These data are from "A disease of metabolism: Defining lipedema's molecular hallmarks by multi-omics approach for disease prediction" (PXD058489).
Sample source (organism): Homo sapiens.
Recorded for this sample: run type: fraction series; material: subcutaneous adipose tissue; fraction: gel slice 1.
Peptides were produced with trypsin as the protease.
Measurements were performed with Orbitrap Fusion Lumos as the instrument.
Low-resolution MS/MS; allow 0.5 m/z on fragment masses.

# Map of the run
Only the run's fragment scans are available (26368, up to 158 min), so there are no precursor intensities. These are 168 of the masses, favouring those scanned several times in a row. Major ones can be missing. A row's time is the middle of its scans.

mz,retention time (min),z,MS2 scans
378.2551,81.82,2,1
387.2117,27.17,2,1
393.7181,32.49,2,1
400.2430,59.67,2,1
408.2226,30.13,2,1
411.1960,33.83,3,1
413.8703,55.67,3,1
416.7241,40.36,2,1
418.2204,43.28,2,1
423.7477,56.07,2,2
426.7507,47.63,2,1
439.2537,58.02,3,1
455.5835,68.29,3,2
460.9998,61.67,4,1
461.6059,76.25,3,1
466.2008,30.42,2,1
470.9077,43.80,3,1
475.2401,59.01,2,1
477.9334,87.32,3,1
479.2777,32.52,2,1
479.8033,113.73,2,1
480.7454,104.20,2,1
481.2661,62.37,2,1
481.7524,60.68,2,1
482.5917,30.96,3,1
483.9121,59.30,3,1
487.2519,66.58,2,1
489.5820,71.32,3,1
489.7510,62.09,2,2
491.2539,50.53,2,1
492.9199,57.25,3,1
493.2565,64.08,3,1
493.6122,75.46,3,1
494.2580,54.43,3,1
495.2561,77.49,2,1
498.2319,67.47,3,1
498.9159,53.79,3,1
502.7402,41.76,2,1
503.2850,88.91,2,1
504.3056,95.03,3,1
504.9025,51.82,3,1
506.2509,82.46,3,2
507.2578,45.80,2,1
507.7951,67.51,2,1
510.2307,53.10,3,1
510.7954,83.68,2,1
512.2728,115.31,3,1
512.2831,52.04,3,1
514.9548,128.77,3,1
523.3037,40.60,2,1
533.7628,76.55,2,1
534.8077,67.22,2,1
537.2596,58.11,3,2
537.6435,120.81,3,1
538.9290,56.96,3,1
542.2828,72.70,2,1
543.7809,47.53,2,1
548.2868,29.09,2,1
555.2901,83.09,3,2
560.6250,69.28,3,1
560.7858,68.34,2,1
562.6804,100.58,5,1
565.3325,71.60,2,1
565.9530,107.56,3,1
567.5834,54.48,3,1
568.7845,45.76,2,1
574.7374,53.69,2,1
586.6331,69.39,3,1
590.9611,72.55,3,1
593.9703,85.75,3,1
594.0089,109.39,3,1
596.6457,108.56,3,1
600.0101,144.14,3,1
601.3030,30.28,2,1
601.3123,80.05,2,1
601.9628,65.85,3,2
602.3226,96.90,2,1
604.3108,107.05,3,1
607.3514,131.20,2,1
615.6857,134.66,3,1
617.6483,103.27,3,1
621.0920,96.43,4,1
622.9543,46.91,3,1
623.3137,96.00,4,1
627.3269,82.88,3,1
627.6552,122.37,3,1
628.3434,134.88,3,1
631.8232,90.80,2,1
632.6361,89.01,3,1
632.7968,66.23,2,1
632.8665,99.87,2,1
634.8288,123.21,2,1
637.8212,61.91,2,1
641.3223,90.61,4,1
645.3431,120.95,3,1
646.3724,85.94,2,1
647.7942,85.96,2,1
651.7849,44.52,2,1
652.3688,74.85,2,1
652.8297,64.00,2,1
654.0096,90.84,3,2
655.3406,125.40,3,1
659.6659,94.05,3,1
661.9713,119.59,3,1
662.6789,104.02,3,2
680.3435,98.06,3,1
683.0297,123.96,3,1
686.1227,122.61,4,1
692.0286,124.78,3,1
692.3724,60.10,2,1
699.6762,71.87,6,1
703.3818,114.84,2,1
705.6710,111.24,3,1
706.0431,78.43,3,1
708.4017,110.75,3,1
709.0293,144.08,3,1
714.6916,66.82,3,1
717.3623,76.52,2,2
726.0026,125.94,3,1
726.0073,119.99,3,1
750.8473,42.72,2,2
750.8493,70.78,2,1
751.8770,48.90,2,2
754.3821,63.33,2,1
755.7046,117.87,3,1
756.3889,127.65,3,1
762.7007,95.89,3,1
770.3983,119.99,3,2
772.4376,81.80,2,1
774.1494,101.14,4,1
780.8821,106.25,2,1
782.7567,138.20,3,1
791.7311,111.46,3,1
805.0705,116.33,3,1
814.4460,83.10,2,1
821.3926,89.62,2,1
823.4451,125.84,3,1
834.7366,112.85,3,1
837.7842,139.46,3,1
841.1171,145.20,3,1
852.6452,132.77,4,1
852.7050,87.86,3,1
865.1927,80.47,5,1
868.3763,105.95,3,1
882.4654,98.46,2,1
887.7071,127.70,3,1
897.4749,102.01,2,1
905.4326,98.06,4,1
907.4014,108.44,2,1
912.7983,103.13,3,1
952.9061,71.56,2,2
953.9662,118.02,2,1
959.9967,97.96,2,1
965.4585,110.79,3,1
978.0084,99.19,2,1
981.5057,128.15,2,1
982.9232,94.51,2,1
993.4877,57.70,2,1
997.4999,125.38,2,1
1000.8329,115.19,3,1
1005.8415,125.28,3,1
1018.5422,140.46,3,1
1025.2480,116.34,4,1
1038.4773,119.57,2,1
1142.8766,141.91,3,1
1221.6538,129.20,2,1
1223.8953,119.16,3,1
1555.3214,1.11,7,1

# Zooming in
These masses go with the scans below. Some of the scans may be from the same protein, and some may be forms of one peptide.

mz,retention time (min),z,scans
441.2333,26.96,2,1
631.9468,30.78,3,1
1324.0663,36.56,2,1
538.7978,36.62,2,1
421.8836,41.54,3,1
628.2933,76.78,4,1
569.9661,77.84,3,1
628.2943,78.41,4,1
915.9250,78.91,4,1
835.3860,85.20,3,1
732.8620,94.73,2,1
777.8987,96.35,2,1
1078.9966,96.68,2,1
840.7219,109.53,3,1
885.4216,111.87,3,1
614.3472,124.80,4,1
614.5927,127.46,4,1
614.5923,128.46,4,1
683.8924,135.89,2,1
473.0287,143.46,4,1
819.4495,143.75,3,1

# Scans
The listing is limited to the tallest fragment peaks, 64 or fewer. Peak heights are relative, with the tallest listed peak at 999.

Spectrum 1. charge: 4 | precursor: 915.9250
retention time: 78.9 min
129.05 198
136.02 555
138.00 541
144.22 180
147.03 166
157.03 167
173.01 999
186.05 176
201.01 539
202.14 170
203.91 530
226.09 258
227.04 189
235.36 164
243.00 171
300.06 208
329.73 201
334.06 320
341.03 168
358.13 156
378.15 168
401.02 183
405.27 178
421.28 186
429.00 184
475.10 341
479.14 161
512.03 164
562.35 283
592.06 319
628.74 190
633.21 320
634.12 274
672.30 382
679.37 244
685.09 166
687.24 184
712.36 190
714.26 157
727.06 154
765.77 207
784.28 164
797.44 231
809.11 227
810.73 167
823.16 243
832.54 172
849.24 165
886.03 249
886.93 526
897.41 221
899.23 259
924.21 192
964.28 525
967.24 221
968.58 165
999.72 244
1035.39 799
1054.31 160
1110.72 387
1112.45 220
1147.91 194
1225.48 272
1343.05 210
Fragment annotation: 129.05 y1-H2O, 147.03 y1, 173.01 a2, 201.01 b2, 300.06 b3, 429.00 b4, 475.10 y5, 562.35 y6, 633.21 y7, 849.24 y9, 964.28 y10, 999.72 b18++, 1035.39 y11
Proposed peptide: SLVEPKEDEKGDDVDDPENQNSALADTDASGGLTK picked at isotope +1 90%

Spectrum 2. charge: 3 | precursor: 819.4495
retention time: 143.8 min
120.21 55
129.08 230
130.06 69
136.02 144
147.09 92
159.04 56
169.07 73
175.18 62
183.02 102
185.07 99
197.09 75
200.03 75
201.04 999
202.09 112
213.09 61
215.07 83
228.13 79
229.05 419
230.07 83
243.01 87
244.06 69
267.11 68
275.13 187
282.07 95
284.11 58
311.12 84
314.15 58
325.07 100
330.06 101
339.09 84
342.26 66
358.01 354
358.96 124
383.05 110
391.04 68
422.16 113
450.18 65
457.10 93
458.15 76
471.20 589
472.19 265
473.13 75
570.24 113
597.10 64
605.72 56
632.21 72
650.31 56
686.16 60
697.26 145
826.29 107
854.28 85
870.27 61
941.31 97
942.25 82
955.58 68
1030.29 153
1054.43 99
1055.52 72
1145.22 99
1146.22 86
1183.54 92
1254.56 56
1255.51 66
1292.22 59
Fragment annotation: 129.08 y1-H2O, 147.09 y1, 200.03 a2, 228.13 b2, 275.13 y2, 339.09 b3-H2O, 358.01 b6++, 422.16 b7++ or y8++, 650.31 y12++, 697.26 b6-NH3, 1254.56 b11-NH3
Proposed peptide: NLETQKEIAEDELVAAEALLKK picked at isotope +1 85%; else none of these 15%

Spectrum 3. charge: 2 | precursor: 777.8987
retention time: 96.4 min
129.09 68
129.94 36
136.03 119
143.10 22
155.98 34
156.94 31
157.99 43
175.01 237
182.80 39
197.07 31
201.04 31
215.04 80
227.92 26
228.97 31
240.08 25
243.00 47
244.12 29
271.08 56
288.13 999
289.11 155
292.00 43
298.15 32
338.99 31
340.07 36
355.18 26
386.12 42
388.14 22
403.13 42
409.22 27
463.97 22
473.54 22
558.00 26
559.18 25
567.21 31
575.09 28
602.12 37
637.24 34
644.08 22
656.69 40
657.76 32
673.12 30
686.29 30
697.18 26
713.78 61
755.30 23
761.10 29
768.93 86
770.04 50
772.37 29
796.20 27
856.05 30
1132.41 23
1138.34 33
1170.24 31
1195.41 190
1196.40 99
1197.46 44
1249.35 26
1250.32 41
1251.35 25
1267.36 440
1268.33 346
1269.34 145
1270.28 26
Fragment annotation: nothing assigned
Proposed peptide: none found

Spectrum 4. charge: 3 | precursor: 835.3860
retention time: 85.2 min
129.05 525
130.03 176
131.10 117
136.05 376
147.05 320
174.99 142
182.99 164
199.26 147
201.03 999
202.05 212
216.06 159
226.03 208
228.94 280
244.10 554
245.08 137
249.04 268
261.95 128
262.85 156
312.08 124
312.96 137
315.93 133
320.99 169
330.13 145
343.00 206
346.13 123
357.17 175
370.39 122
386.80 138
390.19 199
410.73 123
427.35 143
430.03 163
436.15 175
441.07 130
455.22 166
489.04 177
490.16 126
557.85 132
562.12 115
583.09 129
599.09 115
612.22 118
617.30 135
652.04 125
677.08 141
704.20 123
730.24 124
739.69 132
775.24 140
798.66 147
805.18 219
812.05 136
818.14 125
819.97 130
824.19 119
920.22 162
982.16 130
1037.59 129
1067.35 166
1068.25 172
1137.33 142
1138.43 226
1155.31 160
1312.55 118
Fragment annotation: 129.05 y1-H2O, 147.05 y1, 201.03 a2, 228.94 b2, 244.10 y2-H2O, 261.95 y2, 343.00 b3, 390.19 y3, 430.03 b4, 489.04 y4, 617.30 y5, 704.20 y6, 805.18 y7, 920.22 y8, 1067.35 y9, 1138.43 y10 or y21++, 1312.55 y12
Proposed peptide: DLNSQADSLM[+15.9949]TSSAFDTSQVKDK 99%

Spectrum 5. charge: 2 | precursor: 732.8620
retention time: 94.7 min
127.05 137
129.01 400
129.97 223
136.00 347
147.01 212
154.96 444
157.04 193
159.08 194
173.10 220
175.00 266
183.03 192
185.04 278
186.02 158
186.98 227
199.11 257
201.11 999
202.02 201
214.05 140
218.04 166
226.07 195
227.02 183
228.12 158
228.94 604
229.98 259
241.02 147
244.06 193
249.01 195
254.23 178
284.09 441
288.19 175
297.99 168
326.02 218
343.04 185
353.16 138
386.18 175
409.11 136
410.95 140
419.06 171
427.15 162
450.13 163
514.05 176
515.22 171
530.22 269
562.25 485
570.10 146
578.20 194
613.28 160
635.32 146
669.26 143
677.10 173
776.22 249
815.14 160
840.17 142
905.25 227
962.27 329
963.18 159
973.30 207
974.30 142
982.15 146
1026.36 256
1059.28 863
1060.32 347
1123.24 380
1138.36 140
Fragment annotation: 136.00 Imm-Y, 157.04 y1-H2O, 175.00 y1, 201.11 a2, 214.05 y2-H2O, 228.94 b2, 450.13 y4, 562.25 y10++, 578.20 y5, 677.10 y6, 840.17 y7, 1026.36 y9, 1123.24 y10
Proposed peptide: DLLPGEYVQM[+15.9949]AGR 99%

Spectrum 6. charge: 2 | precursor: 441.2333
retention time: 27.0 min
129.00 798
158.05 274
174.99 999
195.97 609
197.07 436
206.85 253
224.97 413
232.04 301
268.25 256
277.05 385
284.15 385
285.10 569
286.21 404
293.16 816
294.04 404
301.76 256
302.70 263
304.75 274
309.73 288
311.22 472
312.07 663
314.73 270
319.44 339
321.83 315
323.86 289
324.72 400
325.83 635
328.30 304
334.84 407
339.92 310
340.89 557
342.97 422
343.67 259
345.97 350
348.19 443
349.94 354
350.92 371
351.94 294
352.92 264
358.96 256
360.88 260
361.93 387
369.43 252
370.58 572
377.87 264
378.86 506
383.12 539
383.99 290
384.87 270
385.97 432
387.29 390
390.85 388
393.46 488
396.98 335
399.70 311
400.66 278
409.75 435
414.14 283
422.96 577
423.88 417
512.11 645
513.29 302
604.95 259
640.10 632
Fragment annotation: 158.05 y1-NH3, 174.99 y1, 312.07 y2, 383.12 y3, 512.11 y4, 640.10 y5
Proposed peptide: QLQEAHR 98%

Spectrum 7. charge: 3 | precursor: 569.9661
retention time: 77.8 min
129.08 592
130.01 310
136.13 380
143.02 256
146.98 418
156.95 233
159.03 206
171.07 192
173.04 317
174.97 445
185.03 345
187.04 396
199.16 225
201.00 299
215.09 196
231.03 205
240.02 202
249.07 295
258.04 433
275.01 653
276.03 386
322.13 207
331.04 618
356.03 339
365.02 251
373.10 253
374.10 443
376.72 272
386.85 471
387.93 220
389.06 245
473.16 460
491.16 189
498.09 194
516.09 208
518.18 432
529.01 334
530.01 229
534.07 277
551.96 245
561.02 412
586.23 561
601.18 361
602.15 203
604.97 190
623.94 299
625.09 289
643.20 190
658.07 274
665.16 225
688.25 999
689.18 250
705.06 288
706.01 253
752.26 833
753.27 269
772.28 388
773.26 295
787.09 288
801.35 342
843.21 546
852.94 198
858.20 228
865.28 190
Fragment annotation: 174.97 y1, 275.01 b2, 322.13 b6++, 356.03 b3-H2O, 374.10 b3, 376.72 y6++, 386.85 b7++, 389.06 y3, 473.16 b4, 518.18 y4, 586.23 b5, 643.20 b6, 665.16 y5, 752.26 y6, 753.27 y6 13C, 772.28 b7, 865.28 y7
Proposed peptide: HHVVLGEALSM[+15.9949]ETLR 99%

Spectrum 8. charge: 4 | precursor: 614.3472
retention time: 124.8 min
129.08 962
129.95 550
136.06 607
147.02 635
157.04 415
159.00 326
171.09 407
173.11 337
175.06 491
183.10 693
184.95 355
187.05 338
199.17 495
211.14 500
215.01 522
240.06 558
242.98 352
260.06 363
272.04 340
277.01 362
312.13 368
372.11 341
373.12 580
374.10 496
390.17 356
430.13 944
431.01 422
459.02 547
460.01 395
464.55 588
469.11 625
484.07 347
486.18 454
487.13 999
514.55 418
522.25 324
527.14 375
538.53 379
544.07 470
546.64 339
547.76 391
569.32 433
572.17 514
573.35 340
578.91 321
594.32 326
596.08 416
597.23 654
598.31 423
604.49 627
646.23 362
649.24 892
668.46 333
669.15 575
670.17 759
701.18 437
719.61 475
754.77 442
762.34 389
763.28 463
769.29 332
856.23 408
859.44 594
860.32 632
Fragment annotation: 136.06 Imm-Y, 147.02 y1, 260.06 y2, 373.12 b3 or y3, 486.18 y4, 487.13 b4, 544.07 b5, 604.49 b11++, 649.24 y5, 754.77 b14++, 762.34 y6, 859.44 y7
Proposed peptide: EKDNGIRPPSLETASPLYLLLK 99%

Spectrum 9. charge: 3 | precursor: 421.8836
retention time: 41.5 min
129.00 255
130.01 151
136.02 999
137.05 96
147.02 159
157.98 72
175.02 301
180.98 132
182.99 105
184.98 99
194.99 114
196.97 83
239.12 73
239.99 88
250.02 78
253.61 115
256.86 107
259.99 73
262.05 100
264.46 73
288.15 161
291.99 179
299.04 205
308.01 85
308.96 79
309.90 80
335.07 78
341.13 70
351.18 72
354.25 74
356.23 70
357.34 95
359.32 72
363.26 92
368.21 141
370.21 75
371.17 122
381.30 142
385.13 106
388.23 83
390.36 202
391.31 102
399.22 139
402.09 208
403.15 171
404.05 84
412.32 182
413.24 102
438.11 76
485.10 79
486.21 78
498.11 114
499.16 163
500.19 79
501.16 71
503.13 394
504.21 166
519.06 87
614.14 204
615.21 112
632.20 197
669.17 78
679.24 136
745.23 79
Fragment annotation: 157.98 y1-NH3, 175.02 y1, 259.99 b4++, 262.05 b2, 288.15 y2, 381.30 b6++, 385.13 y3-NH3, 402.09 y3, 438.11 y7++, 485.10 y4-H2O, 503.13 y4, 504.21 y4 13C, 519.06 b4, 632.20 y5 or b5, 745.23 y6
Proposed peptide: NM[+15.9949]KEIETNLR 99%

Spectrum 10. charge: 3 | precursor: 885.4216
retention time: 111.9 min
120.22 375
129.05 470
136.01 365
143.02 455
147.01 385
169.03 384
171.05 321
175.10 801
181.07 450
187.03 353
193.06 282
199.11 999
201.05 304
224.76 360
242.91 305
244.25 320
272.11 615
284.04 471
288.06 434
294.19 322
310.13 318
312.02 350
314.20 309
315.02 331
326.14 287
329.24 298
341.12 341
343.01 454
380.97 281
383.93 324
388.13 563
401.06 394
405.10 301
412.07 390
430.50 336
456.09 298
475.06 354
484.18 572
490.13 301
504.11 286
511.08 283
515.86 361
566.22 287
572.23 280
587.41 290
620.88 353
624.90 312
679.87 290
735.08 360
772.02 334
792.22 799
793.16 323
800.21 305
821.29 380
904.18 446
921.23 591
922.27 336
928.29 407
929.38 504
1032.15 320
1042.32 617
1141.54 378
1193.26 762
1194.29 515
Fragment annotation: nothing assigned
Proposed peptide: no reliable match

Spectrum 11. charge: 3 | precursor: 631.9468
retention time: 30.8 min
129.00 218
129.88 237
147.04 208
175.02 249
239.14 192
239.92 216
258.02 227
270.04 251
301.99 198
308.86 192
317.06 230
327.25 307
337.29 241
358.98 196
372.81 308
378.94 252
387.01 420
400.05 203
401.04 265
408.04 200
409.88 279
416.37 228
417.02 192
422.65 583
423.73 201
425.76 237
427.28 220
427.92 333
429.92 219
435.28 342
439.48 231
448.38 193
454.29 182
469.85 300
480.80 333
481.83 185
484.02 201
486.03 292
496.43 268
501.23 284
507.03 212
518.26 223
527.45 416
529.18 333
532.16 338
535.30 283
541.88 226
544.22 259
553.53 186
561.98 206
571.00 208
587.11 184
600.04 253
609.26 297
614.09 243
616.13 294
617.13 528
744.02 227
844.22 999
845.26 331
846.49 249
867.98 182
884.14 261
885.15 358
Fragment annotation: 147.04 y1, 258.02 a2 or y2-NH3, 401.04 b3, 417.02 y4, 422.65 y8++, 484.02 b4-H2O, 496.43 y9++, 518.26 y5, 617.13 b5, 844.22 y8, 845.26 y8 13C
Proposed peptide: ERN[+0.9840]TDQASM[+15.9949]PDNTAAQK 40%; else ER[+0.9840]NTDQASM[+15.9949]PDNTAAQK 40%; else ERNTDQASM[+15.9949]PDN[+0.9840]TAAQK 5%; else ERNTDQ[+0.9840]ASM[+15.9949]PDNTAAQK 5%
Positional isomers that this scan does not fully resolve.

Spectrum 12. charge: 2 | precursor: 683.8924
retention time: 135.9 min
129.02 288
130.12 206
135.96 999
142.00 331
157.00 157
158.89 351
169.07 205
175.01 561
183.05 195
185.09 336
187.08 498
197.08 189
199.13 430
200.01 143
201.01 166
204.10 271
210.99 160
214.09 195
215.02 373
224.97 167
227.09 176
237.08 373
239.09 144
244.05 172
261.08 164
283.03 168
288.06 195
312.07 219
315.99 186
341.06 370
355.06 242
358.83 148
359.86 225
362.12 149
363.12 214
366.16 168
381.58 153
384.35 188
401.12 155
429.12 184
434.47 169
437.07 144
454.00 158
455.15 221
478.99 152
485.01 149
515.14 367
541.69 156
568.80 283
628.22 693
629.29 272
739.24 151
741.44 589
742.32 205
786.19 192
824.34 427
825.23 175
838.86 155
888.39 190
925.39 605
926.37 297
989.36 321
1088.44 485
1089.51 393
Fragment annotation: 135.96 Imm-Y, 157.00 y1-H2O, 175.01 y1, 187.08 a2, 197.08 b2-H2O, 215.02 b2, 288.06 y2, 401.12 y3, 478.99 b4, 515.14 y4, 628.22 y5, 629.29 y5 13C, 739.24 b6, 741.44 y6, 742.32 y6 13C, 888.39 y7, 989.36 y8
Proposed peptide: LTYTM[+15.9949]ILNLLR 99%

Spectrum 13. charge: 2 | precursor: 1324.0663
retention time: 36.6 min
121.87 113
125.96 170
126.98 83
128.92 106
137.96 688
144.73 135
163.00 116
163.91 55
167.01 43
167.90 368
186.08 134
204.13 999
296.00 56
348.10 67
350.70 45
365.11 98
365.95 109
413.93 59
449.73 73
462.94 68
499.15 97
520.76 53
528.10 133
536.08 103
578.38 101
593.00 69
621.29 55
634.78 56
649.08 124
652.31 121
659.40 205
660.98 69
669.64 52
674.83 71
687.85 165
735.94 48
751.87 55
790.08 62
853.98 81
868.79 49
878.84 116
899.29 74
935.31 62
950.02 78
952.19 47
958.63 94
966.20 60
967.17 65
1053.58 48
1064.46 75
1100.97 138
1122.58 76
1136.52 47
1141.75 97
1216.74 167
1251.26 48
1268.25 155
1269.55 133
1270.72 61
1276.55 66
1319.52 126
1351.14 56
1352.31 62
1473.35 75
Fragment annotation: nothing assigned
Proposed peptide: no confident match

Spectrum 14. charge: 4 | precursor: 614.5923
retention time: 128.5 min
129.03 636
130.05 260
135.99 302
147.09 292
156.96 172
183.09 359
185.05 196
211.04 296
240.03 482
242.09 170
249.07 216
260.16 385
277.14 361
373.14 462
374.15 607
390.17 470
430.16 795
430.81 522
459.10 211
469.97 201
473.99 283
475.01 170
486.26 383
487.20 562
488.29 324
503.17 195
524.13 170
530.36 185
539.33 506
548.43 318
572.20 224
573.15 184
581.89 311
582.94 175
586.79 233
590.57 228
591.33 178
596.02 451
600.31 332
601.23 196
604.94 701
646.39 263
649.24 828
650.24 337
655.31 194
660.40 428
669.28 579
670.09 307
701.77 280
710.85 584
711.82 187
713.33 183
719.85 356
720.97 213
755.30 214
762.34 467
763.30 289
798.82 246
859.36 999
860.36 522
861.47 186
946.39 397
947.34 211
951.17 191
Relative to scan 8, the neutral mass is about 0.98 Da heavier. The peaks in common include scan 8's b11++, y1, y2, y4, y5, y6 and y7.
Fragment annotation: 135.99 Imm-Y, 147.09 y1, 242.09 y2-H2O, 260.16 y2, 373.14 y3, 469.97 b4-H2O, 486.26 y4, 548.43 b10++, 604.94 b11++, 649.24 y5, 650.24 y5 13C, 669.28 b12++, 719.85 b13++, 755.30 b14++, 762.34 y6, 763.30 y6 13C, 798.82 b15++, 859.36 y7, 860.36 y7 13C, 946.39 y8, 947.34 y8 13C
Proposed peptide: EKDN[+0.9840]GIRPPSLETASPLYLLLK 90%

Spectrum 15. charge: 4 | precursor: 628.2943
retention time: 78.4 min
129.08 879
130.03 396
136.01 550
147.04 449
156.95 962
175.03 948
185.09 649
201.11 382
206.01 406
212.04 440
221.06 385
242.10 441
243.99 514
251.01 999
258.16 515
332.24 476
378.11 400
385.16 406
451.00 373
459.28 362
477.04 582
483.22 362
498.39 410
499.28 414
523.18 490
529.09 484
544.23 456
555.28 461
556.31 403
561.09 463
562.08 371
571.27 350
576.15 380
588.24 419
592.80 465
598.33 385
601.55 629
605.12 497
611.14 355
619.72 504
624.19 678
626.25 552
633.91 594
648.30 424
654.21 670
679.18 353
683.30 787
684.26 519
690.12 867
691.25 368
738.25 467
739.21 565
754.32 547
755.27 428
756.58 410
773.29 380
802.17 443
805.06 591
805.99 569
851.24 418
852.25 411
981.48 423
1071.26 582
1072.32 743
Fragment annotation: 175.03 y1, 242.10 a2, 385.16 b3, 561.09 y5, 626.25 b5, 633.91 y11++, 683.30 b6, 690.12 y6 or y12++, 754.32 b7, 773.29 b14++
Proposed peptide: LRDLQGAM[+15.9949]DDLDADM[+15.9949]KEAESVR 99%

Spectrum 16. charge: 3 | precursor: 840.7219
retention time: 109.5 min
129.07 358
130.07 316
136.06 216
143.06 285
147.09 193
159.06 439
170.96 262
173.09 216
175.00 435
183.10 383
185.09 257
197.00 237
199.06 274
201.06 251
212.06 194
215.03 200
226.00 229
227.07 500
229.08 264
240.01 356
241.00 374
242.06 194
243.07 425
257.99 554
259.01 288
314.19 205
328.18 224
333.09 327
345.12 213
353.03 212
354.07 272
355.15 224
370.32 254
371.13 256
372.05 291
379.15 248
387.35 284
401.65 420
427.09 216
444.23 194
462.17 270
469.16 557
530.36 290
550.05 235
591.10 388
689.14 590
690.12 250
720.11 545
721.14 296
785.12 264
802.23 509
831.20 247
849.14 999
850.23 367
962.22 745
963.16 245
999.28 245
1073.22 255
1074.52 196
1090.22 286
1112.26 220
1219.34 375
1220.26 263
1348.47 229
Fragment annotation: 175.00 y1, 333.09 y3, 345.12 b5++, 401.65 b6++, 462.17 y4, 530.36 b8++, 591.10 y5, 689.14 b5, 690.12 b5 13C, 720.11 y6, 721.14 y6 13C, 785.12 b6-NH3, 802.23 b6, 831.20 y7-H2O, 849.14 y7, 850.23 y7 13C, 962.22 y8, 963.16 y8 13C, 1090.22 y9, 1219.34 y10, 1220.26 y10 13C, 1348.47 y11
Proposed peptide: [+43.0058]-KM[+15.9949]QQNIQELEEQLEEEESAR 50%; else K[+43.0058]M[+15.9949]QQNIQELEEQLEEEESAR 5%; else none of these 45%
Positional isomers that this scan does not fully resolve.

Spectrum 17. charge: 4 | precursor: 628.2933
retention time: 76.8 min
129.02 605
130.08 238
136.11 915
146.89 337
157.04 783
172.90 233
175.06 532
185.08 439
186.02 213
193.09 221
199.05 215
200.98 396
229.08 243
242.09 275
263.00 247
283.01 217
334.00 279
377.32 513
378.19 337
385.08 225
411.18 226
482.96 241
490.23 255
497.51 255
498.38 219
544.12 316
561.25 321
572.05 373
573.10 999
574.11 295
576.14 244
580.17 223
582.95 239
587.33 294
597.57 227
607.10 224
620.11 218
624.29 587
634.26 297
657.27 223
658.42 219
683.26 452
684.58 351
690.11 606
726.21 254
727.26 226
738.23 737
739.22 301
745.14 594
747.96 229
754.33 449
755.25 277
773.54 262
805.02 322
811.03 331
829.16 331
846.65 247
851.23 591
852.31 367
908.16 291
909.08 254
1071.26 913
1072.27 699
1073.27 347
The same precursor as scan 15, but 2 min earlier. Recurring here: that scan's b3, b6, b7, b14++, y1, y5 and y11++.
Fragment annotation: 157.04 y1-H2O, 175.06 y1, 193.09 b3++, 242.09 a2, 385.08 b3, 490.23 y4, 561.25 y5, 576.14 y10++, 634.26 y11++, 683.26 b6, 690.11 y6 or y12++, 747.96 y13++ or y20+++, 754.33 b7, 755.25 b7 13C, 773.54 b14++, 805.02 y14++, 846.65 b15++
Proposed peptide: LRDLQGAM[+15.9949]DDLDADM[+15.9949]KEAESVR 99%

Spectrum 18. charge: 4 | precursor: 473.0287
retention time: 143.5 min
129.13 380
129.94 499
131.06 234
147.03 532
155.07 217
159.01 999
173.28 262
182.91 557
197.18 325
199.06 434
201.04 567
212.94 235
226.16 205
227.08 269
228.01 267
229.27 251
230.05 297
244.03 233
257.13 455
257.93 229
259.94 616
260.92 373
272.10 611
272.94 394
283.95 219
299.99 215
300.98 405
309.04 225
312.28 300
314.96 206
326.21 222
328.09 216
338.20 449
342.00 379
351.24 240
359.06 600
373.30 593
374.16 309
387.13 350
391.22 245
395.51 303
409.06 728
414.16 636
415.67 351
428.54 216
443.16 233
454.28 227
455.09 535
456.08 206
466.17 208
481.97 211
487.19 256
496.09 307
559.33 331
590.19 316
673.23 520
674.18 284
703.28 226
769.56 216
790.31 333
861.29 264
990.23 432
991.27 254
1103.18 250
Fragment annotation: 129.13 b2++, 147.03 y1, 159.01 Imm-W, 257.13 b2, 259.94 y2, 373.30 y3, 395.51 b7++, 496.09 b9++, 559.33 y4, 590.19 b5, 673.23 y5, 674.18 y5 13C, 703.28 b6, 790.31 b7, 861.29 b8, 990.23 b9, 991.27 b9 13C
Proposed peptide: KKFDAISAELLNWILK 99%

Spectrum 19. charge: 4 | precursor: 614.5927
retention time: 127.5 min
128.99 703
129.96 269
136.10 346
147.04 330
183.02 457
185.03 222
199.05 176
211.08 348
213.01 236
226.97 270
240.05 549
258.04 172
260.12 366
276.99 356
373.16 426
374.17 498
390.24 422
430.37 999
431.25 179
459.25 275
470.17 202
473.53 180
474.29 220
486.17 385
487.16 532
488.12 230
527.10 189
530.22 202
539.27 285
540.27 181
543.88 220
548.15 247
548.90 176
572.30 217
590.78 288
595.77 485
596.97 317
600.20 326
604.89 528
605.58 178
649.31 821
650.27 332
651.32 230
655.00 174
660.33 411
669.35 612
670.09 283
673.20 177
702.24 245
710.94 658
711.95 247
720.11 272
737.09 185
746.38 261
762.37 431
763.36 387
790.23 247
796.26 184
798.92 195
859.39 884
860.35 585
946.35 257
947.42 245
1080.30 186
Same precursor as scan 14. Shared peaks include scan 14's y1, y2, y3, y4, y5, y6, y7 and y8.
Fragment annotation: 128.99 y1-H2O, 136.10 Imm-Y, 147.04 y1, 240.05 b2-H2O, 258.04 b2, 260.12 y2, 373.16 y3, 430.37 y7++, 470.17 b4-H2O, 486.17 y4, 527.10 b5-H2O, 548.15 b10++, 600.20 y16+++, 604.89 b11++, 649.31 y5, 650.27 y5 13C, 660.33 b12-H2O++, 669.35 b12++, 710.94 b13-H2O++, 720.11 b13++, 746.38 b14-H2O++, 762.37 y6, 796.26 b7-H2O, 798.92 b15++, 859.39 y7, 860.35 y7 13C, 946.35 y8
Proposed peptide: EKDN[+0.9840]GIRPPSLETASPLYLLLK 90%

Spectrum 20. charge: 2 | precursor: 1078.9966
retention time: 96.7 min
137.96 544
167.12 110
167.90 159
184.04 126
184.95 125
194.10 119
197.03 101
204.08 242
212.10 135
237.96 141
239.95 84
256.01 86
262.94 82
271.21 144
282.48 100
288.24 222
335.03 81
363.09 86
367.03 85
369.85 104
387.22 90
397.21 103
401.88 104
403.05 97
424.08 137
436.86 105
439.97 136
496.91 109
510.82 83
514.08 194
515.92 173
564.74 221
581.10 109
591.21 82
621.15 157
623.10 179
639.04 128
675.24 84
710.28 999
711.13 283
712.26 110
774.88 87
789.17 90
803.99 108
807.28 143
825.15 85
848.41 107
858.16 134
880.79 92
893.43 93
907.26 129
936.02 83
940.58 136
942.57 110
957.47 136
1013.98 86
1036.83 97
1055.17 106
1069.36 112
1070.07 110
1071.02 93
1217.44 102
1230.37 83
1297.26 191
Fragment annotation: nothing assigned
Proposed peptide: unknown

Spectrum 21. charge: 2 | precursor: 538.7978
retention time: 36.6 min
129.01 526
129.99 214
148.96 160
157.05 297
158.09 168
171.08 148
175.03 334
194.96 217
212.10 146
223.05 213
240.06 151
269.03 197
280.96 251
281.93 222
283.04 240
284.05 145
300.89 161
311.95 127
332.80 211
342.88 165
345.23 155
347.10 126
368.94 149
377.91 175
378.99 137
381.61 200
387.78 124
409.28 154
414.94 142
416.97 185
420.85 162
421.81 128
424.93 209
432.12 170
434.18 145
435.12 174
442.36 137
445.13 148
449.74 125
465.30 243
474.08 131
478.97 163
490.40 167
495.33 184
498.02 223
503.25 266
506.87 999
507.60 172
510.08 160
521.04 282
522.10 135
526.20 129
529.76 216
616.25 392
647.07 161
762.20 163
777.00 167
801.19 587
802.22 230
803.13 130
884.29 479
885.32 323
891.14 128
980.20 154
Fragment annotation: 157.05 y1-H2O, 175.03 y1, 345.23 y3, 432.12 y4, 503.25 y5, 529.76 parent-H2O++, 616.25 y6, 801.19 y8, 802.22 y8 13C, 884.29 b9-H2O, 885.32 b9-H2O 13C
Proposed peptide: KM[+15.9949]GQLASGIR 99%

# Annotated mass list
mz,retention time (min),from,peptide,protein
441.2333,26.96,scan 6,QLQEAHR,UTRN
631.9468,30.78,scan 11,ERN[+0.9840]TDQASM[+15.9949]PDNTAAQK (site uncertain),MYH9 (or a close relative)
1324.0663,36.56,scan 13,no label,-
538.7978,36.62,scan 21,KM[+15.9949]GQLASGIR,UTRN
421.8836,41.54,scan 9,NM[+15.9949]KEIETNLR,UTRN
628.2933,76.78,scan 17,LRDLQGAM[+15.9949]DDLDADM[+15.9949]KEAESVR,UTRN
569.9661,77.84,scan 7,HHVVLGEALSM[+15.9949]ETLR,STAB1
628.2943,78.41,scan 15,LRDLQGAM[+15.9949]DDLDADM[+15.9949]KEAESVR,UTRN
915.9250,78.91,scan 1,SLVEPKEDEKGDDVDDPENQNSALADTDASGGLTK picked at isotope +1,AKAP12
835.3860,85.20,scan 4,DLNSQADSLM[+15.9949]TSSAFDTSQVKDK,SPTAN1
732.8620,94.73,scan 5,DLLPGEYVQM[+15.9949]AGR,SKIC2
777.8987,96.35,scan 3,no label,-
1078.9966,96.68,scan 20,no label,-
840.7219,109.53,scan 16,[+43.0058]-KM[+15.9949]QQNIQELEEQLEEEESAR (only a guess),"MYH9, if the peptide is right"
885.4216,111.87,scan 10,no label,-
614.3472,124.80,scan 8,EKDNGIRPPSLETASPLYLLLK,EPB42
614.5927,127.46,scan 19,EKDN[+0.9840]GIRPPSLETASPLYLLLK,EPB42
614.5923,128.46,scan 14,EKDN[+0.9840]GIRPPSLETASPLYLLLK,EPB42
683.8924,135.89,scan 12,LTYTM[+15.9949]ILNLLR,SKIC2
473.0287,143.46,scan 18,KKFDAISAELLNWILK,UTRN
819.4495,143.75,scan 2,NLETQKEIAEDELVAAEALLKK picked at isotope +1,LAMA2

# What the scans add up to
- Scans 5 and 12: 2 peptides of Superkiller complex protein 2 (SKIC2, Q15477). These scans cover residues 691-703 and 746-756 of its 1246 residues.
- Scans 6, 9, 15, 17, 18 and 21: 5 peptides of Utrophin (UTRN, P46939). These scans cover residues 690-705, 1075-1084, 1855-1864, 2693-2714 and 2794-2800 of its 3433 residues.